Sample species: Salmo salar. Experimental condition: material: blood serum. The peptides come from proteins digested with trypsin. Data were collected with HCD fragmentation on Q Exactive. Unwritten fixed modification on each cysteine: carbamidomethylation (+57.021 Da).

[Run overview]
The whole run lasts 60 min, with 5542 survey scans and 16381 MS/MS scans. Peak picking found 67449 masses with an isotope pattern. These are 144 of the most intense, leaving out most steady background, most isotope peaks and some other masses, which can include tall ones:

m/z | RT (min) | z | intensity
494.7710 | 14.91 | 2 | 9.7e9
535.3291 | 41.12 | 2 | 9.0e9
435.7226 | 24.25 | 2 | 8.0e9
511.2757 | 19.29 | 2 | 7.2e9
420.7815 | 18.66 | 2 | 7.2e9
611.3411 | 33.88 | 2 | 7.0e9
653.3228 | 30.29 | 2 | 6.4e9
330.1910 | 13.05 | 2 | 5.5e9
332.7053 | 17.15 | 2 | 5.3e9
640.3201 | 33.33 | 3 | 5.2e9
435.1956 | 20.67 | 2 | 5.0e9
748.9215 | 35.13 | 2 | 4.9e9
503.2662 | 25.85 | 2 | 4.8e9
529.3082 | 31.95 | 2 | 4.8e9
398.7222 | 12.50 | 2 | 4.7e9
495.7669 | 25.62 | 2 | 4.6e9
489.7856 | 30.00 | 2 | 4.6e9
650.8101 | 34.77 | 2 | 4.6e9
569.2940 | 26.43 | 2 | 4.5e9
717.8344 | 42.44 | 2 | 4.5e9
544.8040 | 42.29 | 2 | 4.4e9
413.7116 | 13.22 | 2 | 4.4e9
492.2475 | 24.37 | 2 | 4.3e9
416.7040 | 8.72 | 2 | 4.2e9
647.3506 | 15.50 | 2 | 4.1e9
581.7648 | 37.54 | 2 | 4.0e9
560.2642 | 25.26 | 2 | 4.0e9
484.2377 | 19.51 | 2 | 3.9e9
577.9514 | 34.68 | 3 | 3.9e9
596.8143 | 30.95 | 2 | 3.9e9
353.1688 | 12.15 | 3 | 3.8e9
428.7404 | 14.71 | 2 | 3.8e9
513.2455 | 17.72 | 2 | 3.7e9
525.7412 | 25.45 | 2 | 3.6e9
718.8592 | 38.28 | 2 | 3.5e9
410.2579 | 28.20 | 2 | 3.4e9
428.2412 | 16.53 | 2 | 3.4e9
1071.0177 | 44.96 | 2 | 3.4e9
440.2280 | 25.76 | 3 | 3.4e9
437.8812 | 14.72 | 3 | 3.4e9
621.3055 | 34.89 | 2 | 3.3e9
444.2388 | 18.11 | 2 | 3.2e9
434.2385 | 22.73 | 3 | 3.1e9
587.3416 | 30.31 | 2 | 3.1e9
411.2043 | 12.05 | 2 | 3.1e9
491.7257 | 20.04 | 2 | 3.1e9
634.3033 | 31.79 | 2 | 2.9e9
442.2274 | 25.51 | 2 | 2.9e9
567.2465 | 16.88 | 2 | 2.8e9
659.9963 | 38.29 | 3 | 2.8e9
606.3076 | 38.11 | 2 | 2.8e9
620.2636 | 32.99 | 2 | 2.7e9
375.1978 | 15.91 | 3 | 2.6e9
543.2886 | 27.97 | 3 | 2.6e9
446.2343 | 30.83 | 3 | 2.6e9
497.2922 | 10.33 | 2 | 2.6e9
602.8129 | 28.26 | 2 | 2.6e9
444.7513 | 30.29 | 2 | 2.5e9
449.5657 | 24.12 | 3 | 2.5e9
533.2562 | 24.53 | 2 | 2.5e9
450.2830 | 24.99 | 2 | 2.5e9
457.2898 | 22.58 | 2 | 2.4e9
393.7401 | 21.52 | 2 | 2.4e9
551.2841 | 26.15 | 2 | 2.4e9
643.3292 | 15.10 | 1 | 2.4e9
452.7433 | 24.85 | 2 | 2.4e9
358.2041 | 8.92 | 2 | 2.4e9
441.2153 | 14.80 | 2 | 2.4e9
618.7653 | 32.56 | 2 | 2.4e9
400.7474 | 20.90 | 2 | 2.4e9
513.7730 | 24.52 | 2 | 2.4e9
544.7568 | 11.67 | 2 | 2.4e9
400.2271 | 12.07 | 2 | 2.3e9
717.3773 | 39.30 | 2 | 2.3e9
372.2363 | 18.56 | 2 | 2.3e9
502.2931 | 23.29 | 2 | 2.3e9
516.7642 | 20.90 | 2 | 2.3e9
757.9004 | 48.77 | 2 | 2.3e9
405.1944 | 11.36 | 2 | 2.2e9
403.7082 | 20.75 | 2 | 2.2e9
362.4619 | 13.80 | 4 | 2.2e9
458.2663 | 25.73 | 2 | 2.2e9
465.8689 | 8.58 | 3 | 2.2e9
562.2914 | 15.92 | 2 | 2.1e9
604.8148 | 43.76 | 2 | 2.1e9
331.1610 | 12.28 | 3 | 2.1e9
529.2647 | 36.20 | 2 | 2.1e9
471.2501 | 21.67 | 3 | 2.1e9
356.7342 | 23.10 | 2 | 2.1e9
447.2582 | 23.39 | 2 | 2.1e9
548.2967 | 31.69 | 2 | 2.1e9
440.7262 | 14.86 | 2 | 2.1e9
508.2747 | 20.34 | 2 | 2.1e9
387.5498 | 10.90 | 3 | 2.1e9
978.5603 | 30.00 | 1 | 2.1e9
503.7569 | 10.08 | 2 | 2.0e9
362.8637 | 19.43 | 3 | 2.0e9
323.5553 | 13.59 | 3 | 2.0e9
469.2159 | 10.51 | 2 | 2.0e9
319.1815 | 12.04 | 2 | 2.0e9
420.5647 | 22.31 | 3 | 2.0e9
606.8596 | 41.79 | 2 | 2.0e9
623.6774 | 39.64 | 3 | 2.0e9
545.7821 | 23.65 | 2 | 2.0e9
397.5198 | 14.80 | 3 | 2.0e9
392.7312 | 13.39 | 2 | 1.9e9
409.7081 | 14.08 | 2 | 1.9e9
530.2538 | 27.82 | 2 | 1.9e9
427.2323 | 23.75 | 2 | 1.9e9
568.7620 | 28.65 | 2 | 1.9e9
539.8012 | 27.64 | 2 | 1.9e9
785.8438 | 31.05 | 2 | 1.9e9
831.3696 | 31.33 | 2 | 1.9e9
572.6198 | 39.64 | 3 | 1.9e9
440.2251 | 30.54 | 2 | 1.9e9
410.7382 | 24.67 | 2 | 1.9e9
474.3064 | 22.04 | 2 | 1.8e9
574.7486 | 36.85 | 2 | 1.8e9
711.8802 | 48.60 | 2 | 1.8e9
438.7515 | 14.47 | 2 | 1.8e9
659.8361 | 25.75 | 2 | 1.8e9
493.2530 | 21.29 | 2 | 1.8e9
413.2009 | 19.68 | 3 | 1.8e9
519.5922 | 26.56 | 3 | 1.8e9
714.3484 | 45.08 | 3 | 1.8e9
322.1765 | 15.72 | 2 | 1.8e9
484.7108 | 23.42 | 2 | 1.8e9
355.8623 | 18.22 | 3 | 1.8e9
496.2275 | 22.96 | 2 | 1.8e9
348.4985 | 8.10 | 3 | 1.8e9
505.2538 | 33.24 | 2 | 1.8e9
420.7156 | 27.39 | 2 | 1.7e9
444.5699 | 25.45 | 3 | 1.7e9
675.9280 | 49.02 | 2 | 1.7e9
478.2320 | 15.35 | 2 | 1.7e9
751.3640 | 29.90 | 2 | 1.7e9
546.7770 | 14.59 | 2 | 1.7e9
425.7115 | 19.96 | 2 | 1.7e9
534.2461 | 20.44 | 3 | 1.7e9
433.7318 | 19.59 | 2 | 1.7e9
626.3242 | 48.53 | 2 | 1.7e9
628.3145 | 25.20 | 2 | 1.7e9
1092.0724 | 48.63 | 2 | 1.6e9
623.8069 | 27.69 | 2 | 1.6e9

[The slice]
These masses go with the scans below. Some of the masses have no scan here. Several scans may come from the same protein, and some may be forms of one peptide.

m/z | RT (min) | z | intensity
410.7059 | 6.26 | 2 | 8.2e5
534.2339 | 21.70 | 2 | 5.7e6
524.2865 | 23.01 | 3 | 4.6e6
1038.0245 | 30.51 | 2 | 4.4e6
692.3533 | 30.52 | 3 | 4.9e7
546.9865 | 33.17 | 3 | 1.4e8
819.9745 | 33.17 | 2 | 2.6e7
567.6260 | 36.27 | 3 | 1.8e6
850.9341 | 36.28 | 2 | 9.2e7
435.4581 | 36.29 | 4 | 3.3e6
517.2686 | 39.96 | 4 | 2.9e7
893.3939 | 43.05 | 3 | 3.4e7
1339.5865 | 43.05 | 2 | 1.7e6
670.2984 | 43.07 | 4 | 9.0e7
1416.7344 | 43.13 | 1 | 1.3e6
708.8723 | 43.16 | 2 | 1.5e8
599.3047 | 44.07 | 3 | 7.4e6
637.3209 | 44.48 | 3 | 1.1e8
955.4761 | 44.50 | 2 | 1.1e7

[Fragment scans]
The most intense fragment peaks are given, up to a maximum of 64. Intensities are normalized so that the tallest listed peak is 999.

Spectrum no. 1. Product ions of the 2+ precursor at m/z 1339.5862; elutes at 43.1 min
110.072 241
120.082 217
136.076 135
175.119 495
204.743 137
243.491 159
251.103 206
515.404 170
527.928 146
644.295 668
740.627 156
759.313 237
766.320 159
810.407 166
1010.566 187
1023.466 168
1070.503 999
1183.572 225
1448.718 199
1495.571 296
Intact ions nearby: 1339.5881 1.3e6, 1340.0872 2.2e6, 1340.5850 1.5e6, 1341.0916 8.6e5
Matches: {"DYFCCWQGLHQIPTLDTCAHR": "good"}
From: Complement C5 isoform X1 (c5, A0A1S3PRG9)
Annotated peaks: y1 175.119, y5 644.295, y6 759.313, y9 1070.503, y10 1183.572, y12 1448.718, b11 1495.571, a2 251.103, imm(H) 110.072, imm(F) 120.082, imm(Y) 136.076

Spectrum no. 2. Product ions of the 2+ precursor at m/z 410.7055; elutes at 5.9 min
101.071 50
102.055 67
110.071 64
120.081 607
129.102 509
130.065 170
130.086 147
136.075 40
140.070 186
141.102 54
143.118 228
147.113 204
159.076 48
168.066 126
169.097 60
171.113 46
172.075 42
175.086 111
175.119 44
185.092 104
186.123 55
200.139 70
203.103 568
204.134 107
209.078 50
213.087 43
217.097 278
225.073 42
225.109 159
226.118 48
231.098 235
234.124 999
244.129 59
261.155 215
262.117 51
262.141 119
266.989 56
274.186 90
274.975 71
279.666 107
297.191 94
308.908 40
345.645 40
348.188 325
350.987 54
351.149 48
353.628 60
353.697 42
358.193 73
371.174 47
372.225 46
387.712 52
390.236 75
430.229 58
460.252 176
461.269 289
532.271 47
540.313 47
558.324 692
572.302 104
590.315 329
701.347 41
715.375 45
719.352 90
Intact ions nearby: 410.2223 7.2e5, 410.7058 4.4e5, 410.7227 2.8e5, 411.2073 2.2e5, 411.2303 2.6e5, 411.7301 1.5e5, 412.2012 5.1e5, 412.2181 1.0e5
Matches: {"TEELSGGK": "firm"}
From: Complement C5 isoform X1 (c5, A0A1S3PRG9)
Annotated peaks: y1 147.113, y2 204.134, y3 261.155, y4 348.188, y5 461.269, y6 590.315, y7 719.352, b2 231.098, y1-H2O 129.102, y1-NH3 130.086, y2-H2O 186.123, y3-NH3 244.129, y6-H2O 572.302, y7-H2O 701.347, b2-H2O 213.087, a2 203.103, imm(E) 102.055

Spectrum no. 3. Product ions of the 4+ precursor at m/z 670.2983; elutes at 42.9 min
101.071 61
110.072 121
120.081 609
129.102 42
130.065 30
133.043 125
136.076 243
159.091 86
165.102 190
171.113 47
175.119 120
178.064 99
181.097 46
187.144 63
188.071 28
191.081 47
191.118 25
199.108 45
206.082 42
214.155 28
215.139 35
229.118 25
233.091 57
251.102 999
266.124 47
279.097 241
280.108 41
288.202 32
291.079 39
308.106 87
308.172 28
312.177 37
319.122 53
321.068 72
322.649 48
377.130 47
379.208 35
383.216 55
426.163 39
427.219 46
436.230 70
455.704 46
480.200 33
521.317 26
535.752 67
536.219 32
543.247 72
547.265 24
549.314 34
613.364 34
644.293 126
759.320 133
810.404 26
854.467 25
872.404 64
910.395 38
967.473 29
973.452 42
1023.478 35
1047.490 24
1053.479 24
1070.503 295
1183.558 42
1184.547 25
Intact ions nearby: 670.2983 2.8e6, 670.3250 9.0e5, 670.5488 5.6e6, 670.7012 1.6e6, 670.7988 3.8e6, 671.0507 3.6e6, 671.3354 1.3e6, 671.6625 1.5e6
Same neutral mass as scan 1, at another charge and at about the same time. The peaks in common include that scan's y1, y5, y6 and y9.
Matches: {"DYFCCWQGLHQIPTLDTCAHR": "firm"}
From: Complement C5 isoform X1 (c5, A0A1S3PRG9)
Annotated peaks: y1 175.119, y2 312.177, y3 383.216, y4 543.247, y5 644.293, y5^2+ 322.649, y6 759.320, y7 872.404, y8 973.452, y9 1070.503, y9^2+ 535.752, b2 279.097, b3 426.163, y9-NH3 1053.479, a2 251.102, GL internal 171.113, PT-H2O internal 181.097, TL-CO internal 187.144, PT internal 199.108, TL internal 215.139, LD internal 229.118, HQ internal 266.124, FC-CO internal 280.108, FC internal 308.106, GLH internal 308.172, CC internal 321.068, LHQ internal 379.208, PTLD internal 427.219, QGLH internal 436.230, imm(Q) 101.071, imm(H) 110.072, imm(F) 120.081, imm(C(cam)) 133.043, imm(Y) 136.076, imm(W) 159.091

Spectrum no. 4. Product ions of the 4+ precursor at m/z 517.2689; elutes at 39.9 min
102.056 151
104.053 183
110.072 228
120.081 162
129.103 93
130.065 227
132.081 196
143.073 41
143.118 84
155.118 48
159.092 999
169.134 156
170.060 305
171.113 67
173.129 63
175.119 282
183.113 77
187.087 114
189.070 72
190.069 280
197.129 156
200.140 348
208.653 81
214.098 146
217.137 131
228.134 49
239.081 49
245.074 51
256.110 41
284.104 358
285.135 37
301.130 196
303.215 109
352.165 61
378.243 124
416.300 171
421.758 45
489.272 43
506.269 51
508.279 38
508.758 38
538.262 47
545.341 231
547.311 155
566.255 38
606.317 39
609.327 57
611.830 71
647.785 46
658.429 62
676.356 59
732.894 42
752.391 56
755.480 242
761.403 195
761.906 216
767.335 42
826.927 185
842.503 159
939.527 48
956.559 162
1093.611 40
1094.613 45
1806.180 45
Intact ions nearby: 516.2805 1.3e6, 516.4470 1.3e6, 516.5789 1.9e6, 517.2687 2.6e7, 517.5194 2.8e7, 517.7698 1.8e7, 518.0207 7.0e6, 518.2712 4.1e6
Matches: {"WNIMGLEEHNSPLELKR": "firm"}
From: Complement C5 isoform X1 (c5, A0A1S3PRG9)
Annotated peaks: y1 175.119, y2 303.215, y3 416.300, y3^2+ 208.653, y4 545.341, y5 658.429, y6 755.480, y6^2+ 378.243, y7 842.503, y7^2+ 421.758, y8 956.559, y9 1093.611, y9^2+ 547.311, y10^2+ 611.830, y11^2+ 676.356, y12^2+ 732.894, y13^2+ 761.403, y14^2+ 826.927, b2 301.130, y3-NH3^2+ 200.140, y8-NH3 939.527, b2-NH3 284.104, b11-NH3^2+ 647.785, GL-CO internal 143.118, GL internal 171.113, MG internal 189.070, NI internal 228.134, imm(E) 102.056, imm(M) 104.053, imm(H) 110.072, imm(W) 159.092, y13^2+ isotope 761.906, y9 isotope 1094.613

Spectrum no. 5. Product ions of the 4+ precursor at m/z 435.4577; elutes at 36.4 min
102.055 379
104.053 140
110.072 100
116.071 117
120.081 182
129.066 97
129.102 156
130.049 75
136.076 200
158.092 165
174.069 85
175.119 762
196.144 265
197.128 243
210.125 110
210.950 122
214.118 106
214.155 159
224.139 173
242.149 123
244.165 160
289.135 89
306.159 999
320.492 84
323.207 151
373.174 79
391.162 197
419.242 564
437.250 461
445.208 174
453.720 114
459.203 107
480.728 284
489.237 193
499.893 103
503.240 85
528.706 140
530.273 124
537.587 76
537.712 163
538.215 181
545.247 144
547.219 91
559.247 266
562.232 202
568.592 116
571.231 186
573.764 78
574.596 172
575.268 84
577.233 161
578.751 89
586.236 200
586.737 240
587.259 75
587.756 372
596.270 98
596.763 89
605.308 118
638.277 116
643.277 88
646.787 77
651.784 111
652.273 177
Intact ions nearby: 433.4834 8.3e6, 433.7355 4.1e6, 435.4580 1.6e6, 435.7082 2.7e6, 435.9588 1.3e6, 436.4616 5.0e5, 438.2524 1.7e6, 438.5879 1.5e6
Matches: {"QLVNLPSGSAEGEIMR plus a calcium ion in place of two protons (+37.947 Da), site not determined": "tentative"}
From: Complement C5 isoform X1 (c5, A0A1S3PRG9), if the peptide is right
Annotated peaks: y1 175.119, y2 306.159, y3 419.242, y3^2+ 210.125, y5 605.308, y10^2+ 537.712, y11^2+ 586.236, b2 242.149, y1-NH3 158.092, y2-NH3 289.135, y4-H2O 530.273, y10-H2O^2+ 528.706, y11-H2O^2+ 577.233, b2-H2O 224.139, b3-H2O 323.207, b4-H2O 437.250, a2 214.155, VN internal 214.118, imm(E) 102.055, imm(M) 104.053, y10^2+ isotope 538.215, y11^2+ isotope 586.737

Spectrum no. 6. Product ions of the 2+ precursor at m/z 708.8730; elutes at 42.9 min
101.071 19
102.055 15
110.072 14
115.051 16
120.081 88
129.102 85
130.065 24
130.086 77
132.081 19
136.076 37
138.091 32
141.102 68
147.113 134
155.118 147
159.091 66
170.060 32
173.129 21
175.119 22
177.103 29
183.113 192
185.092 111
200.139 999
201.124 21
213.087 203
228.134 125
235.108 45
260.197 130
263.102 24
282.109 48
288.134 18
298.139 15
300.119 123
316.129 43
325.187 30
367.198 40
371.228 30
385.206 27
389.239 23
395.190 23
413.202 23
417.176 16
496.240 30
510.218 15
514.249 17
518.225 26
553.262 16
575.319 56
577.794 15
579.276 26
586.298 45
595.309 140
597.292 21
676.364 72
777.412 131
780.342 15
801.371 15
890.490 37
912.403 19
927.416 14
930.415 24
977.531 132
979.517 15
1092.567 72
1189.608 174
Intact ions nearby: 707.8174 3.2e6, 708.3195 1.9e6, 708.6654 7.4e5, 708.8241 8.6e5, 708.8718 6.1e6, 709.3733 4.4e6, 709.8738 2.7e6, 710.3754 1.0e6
Matches: {"NLPDSLTTWEIK": "firm"}
From: Complement C5 isoform X1 (c5, A0A1S3PRG9)
Annotated peaks: y1 147.113, y2 260.197, y3 389.239, y4 575.319, y5 676.364, y6 777.412, y7 890.490, y8 977.531, y9 1092.567, y10 1189.608, y10^2+ 595.309, b2 228.134, b3 325.187, y1-H2O 129.102, y1-NH3 130.086, y3-H2O 371.228, y10-H2O^2+ 586.298, b5-NH3 510.218, a2 200.139, SL-CO internal 173.129, SL-H2O internal 183.113, PD-CO internal 185.092, SL internal 201.124, PD internal 213.087, PDS-H2O internal 282.109, TW internal 288.134, PDS internal 300.119, WE internal 316.129, LPDS internal 413.202, TWE internal 417.176, PDSLT internal 514.249, TTWE internal 518.225, imm(E) 102.055, imm(W) 159.091

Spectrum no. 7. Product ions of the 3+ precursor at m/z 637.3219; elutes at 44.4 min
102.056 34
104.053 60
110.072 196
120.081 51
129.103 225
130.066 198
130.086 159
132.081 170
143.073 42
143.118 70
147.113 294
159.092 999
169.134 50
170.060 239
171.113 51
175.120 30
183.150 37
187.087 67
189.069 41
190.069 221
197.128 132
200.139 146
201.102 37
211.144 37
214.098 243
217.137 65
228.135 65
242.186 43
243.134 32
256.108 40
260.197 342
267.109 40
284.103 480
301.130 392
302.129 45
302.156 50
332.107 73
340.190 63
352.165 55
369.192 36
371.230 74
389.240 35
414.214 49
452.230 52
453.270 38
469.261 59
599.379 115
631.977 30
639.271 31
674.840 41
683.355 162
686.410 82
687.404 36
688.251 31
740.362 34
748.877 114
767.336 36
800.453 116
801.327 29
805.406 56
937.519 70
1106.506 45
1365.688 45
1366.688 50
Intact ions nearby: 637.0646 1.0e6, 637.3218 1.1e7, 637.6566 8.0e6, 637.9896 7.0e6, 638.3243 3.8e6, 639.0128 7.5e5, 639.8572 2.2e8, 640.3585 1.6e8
Against scan 4, this peptide measures about 156.10 Da lighter. Recurring here: scan 4's b2. Shifted by that mass: that scan's y2 to 147.113 (y1 here), y3 to 260.197 (y2 here), y4 to 389.240 (y3 here), y6 to 599.379 (y5 here), y7 to 686.410 (y6 here).
Matches: {"WNIMGLEEHNSPLELK": "firm"}
From: Complement C5 isoform X1 (c5, A0A1S3PRG9)
Annotated peaks: y1 147.113, y2 260.197, y3 389.240, y5 599.379, y6 686.410, y7 800.453, y8 937.519, y8^2+ 469.261, y12^2+ 683.355, y13^2+ 748.877, b2 301.130, b3 414.214, y1-H2O 129.103, y1-NH3 130.086, y2-H2O 242.186, y3-H2O 371.230, y12-NH3^2+ 674.840, y13-NH3^2+ 740.362, b2-NH3 284.103, GL-CO internal 143.118, GL internal 171.113, PL-CO internal 183.150, MG internal 189.069, NI-CO internal 200.139, PL internal 211.144, NI internal 228.135, LE internal 243.134, EH internal 267.109, IMG internal 302.156, PLEL internal 453.270, imm(E) 102.056, imm(M) 104.053, imm(H) 110.072, imm(W) 159.092

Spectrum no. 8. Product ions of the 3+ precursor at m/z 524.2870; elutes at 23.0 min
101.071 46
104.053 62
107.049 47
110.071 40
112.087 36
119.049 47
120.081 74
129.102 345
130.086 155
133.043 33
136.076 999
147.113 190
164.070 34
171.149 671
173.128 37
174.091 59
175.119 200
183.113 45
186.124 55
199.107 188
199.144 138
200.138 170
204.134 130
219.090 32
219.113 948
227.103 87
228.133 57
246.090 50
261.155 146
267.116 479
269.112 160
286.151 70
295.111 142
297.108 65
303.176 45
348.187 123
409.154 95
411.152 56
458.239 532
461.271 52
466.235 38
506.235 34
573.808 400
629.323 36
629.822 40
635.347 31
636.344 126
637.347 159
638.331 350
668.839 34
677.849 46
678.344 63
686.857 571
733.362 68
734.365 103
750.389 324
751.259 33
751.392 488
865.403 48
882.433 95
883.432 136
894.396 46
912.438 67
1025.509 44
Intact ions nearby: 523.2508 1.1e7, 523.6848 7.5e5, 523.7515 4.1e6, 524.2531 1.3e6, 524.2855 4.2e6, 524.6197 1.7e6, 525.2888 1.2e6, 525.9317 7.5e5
Relative to scan 2, the neutral mass is about 750.44 Da heavier. Recurring here: scan 2's y1, y2, y3, y4 and y5.
Matches: {"VVPEGIRTEELSGGK": "firm"}
From: Complement C5 isoform X1 (c5, A0A1S3PRG9)
Annotated peaks: y1 147.113, y2 204.134, y3 261.155, y4 348.187, y5 461.271, y11^2+ 573.808, y12^2+ 638.331, y13^2+ 686.857, y13^3+ 458.239, b2 199.144, y1-H2O 129.102, y1-NH3 130.086, y2-H2O 186.124, y12-H2O^2+ 629.323, y12-NH3^2+ 629.822, y13-H2O^2+ 677.849, y13-NH3^2+ 678.344, a2 171.149, imm(R-NH3) 112.087

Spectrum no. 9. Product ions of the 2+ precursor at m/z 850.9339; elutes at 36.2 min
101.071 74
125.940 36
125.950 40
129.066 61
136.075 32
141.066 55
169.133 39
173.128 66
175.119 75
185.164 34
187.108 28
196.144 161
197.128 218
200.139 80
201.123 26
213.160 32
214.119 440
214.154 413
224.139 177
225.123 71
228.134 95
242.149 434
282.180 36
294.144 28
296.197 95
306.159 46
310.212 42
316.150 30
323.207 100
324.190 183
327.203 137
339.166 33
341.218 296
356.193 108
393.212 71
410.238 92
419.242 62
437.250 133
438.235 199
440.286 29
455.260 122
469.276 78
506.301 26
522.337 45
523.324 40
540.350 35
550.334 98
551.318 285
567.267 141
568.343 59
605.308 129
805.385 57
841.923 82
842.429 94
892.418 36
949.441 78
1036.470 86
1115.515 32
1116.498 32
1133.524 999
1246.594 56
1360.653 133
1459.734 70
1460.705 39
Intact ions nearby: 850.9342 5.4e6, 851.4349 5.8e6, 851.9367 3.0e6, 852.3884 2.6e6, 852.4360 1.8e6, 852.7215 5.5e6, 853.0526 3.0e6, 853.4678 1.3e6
Matches: {"QLVNLPSGSAEGEIMR": "firm"}
From: Complement C5 isoform X1 (c5, A0A1S3PRG9)
Annotated peaks: y1 175.119, y2 306.159, y3 419.242, y5 605.308, y7 805.385, y8 892.418, y9 949.441, y10 1036.470, y11 1133.524, y11^2+ 567.267, y13 1360.653, b2 242.149, b3 341.218, b4 455.260, b5 568.343, y11-H2O 1115.515, y11-NH3 1116.498, b2-H2O 224.139, b2-NH3 225.123, b3-H2O 323.207, b3-NH3 324.190, b4-H2O 437.250, b4-NH3 438.235, b5-H2O 550.334, b5-NH3 551.318, a1 101.071, a2 214.154, a5 540.350, precursor-H2O^2+ 841.923, LV-CO internal 185.164, NL-CO internal 200.139, LV internal 213.160, VN internal 214.119, NL internal 228.134, LVN internal 327.203, LVNL internal 440.286, precursor-H2O^2+ isotope 842.429

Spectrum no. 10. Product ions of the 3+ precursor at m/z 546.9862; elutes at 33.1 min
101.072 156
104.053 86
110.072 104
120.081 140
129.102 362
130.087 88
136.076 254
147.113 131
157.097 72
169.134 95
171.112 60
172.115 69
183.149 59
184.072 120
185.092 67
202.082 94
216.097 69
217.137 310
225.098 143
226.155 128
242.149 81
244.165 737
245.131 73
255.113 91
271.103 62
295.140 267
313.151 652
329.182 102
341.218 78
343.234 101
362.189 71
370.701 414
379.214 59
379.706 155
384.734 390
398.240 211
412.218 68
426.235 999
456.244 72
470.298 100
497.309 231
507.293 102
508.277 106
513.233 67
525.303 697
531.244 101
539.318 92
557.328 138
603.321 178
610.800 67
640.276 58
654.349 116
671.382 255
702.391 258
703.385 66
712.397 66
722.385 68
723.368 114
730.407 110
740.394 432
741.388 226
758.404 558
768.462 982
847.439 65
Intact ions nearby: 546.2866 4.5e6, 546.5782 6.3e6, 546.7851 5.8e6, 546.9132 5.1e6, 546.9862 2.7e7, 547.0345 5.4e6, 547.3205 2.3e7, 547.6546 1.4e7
Matches: {"KVELSNSIPSQLVPK": "firm"}
From: Complement C5 isoform X1 (c5, A0A1S3PRG9)
Annotated peaks: y1 147.113, y2 244.165, y3 343.234, y7 768.462, y7^2+ 384.734, b4 470.298, b5 557.328, b7 758.404, b7^2+ 379.706, y1-H2O 129.102, y1-NH3 130.087, y2-H2O 226.155, b5-H2O 539.318, b6-NH3 654.349, b7-H2O 740.394, b7-H2O^2+ 370.701, a7 730.407, PSQ-H2O internal 295.140, PSQ internal 313.151, SQL internal 329.182, QLV internal 341.218, NSIP internal 412.218, IPSQ internal 426.235, PSQLV internal 525.303, imm(Q) 101.072

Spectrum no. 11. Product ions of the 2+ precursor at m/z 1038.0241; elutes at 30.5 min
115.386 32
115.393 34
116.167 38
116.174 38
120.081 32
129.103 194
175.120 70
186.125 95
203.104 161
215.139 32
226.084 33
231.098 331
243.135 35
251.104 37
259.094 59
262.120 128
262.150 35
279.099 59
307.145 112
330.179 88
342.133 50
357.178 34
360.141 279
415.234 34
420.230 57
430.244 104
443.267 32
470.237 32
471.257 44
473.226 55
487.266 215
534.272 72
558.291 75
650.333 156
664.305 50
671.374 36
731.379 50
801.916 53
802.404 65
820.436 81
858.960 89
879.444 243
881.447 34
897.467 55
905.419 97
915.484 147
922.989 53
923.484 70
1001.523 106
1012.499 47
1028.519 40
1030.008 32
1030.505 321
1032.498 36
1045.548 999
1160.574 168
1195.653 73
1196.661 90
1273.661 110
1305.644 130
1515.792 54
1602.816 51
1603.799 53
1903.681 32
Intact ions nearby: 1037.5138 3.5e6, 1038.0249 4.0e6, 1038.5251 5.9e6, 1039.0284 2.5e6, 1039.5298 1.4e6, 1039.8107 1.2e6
Against scan 2, this peptide measures about 1254.64 Da heavier. Recurring here: that scan's b2. Shifted by that mass: that scan's y3 to 1515.792 (y15 here), y4 to 1602.816 (y16 here).
Matches: {"TEELSGGKLDPQGLYGPASR": "firm"}
From: Complement C5 isoform X1 (c5, A0A1S3PRG9)
Annotated peaks: y1 175.120, y2 262.150, y4 430.244, y5 487.266, y6 650.333, y8 820.436, y10 1045.548, y11 1160.574, y12 1273.661, y15 1515.792, y16 1602.816, y16^2+ 801.916, y18^2+ 922.989, b2 231.098, b3 360.141, b4 473.226, b8 802.404, b9 915.484, b10 1030.505, y5-NH3 470.237, y10-NH3 1028.519, b3-H2O 342.133, b9-H2O 897.467, b10-H2O 1012.499, a2 203.104, GK internal 186.125, EL-CO internal 215.139, EL internal 243.135, EE internal 259.094, SGGK internal 330.179, y18^2+ isotope 923.484

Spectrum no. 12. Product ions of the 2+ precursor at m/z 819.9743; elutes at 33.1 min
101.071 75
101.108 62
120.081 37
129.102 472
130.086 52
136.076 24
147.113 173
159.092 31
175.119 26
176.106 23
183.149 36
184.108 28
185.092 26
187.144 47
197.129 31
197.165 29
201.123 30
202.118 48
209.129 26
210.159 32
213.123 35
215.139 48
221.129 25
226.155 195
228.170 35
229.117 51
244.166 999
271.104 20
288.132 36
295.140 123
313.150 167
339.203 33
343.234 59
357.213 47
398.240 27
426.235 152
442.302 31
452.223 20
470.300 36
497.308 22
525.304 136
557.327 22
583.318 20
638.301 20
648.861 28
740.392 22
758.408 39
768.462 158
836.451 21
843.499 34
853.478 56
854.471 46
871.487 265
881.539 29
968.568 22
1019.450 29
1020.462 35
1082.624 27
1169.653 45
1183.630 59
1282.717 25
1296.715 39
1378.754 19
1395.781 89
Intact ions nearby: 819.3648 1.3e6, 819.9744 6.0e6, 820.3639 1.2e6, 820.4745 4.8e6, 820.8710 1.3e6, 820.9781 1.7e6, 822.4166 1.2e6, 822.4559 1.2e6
Same neutral mass as scan 10, in a different charge state and at about the same time. The peaks in common include that scan's b4, b5, b7, y1, y2, y3 and y7.
Matches: {"KVELSNSIPSQLVPK": "firm"}
From: Complement C5 isoform X1 (c5, A0A1S3PRG9)
Annotated peaks: y1 147.113, y2 244.166, y3 343.234, y7 768.462, y8 881.539, y9 968.568, y10 1082.624, y11 1169.653, b2 228.170, b3 357.213, b4 470.300, b5 557.327, b7 758.408, b8 871.487, b11 1183.630, b12 1296.715, b12^2+ 648.861, b13 1395.781, y1-H2O 129.102, y1-NH3 130.086, y2-H2O 226.155, b2-H2O 210.159, b3-H2O 339.203, b7-H2O 740.392, b8-H2O 853.478, b11-H2O^2+ 583.318, b13-NH3 1378.754, a1 101.108, a4 442.302, PS internal 185.092, VP internal 197.129, LS internal 201.123, VE internal 229.117, PSQ-H2O internal 295.140, PSQ internal 313.150, IPSQ internal 426.235, PSQLV internal 525.304, imm(Q) 101.071

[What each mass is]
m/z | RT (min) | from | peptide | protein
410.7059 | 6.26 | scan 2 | TEELSGGK | Complement C5 isoform X1 (A0A1S3PRG9)
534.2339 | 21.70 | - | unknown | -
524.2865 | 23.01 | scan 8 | VVPEGIRTEELSGGK | Complement C5 isoform X1 (A0A1S3PRG9)
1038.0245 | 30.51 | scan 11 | TEELSGGKLDPQGLYGPASR | Complement C5 isoform X1 (A0A1S3PRG9)
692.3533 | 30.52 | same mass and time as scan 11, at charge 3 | TEELSGGKLDPQGLYGPASR | Complement C5 isoform X1 (A0A1S3PRG9)
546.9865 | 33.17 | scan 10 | KVELSNSIPSQLVPK | Complement C5 isoform X1 (A0A1S3PRG9)
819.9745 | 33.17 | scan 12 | KVELSNSIPSQLVPK | Complement C5 isoform X1 (A0A1S3PRG9)
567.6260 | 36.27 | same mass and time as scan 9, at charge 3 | QLVNLPSGSAEGEIMR | Complement C5 isoform X1 (A0A1S3PRG9)
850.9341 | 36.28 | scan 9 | QLVNLPSGSAEGEIMR | Complement C5 isoform X1 (A0A1S3PRG9)
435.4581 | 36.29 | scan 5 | QLVNLPSGSAEGEIMR + a calcium ion in place of two protons (+37.947 Da) (site open) (only a guess) | Complement C5 isoform X1 (A0A1S3PRG9), if the peptide is right
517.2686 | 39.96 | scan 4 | WNIMGLEEHNSPLELKR | Complement C5 isoform X1 (A0A1S3PRG9)
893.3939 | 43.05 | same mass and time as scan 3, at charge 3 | DYFCCWQGLHQIPTLDTCAHR | Complement C5 isoform X1 (A0A1S3PRG9)
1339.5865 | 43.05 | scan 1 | DYFCCWQGLHQIPTLDTCAHR | Complement C5 isoform X1 (A0A1S3PRG9)
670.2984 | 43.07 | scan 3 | DYFCCWQGLHQIPTLDTCAHR | Complement C5 isoform X1 (A0A1S3PRG9)
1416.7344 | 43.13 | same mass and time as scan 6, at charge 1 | NLPDSLTTWEIK | Complement C5 isoform X1 (A0A1S3PRG9)
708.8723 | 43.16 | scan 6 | NLPDSLTTWEIK | Complement C5 isoform X1 (A0A1S3PRG9)
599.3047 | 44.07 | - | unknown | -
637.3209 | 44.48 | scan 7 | WNIMGLEEHNSPLELK | Complement C5 isoform X1 (A0A1S3PRG9)
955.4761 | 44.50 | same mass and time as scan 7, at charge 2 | WNIMGLEEHNSPLELK | Complement C5 isoform X1 (A0A1S3PRG9)

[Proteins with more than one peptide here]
- Scans 1, 2, 3, 4, 6, 7, 8, 9, 10, 11 and 12: 9 peptides of Complement C5 isoform X1 (c5, A0A1S3PRG9). These scans cover residues 698-718, 797-808, 944-985, 1014-1029 and 1046-1062 of its 1692 residues. Scan 5 may belong here too.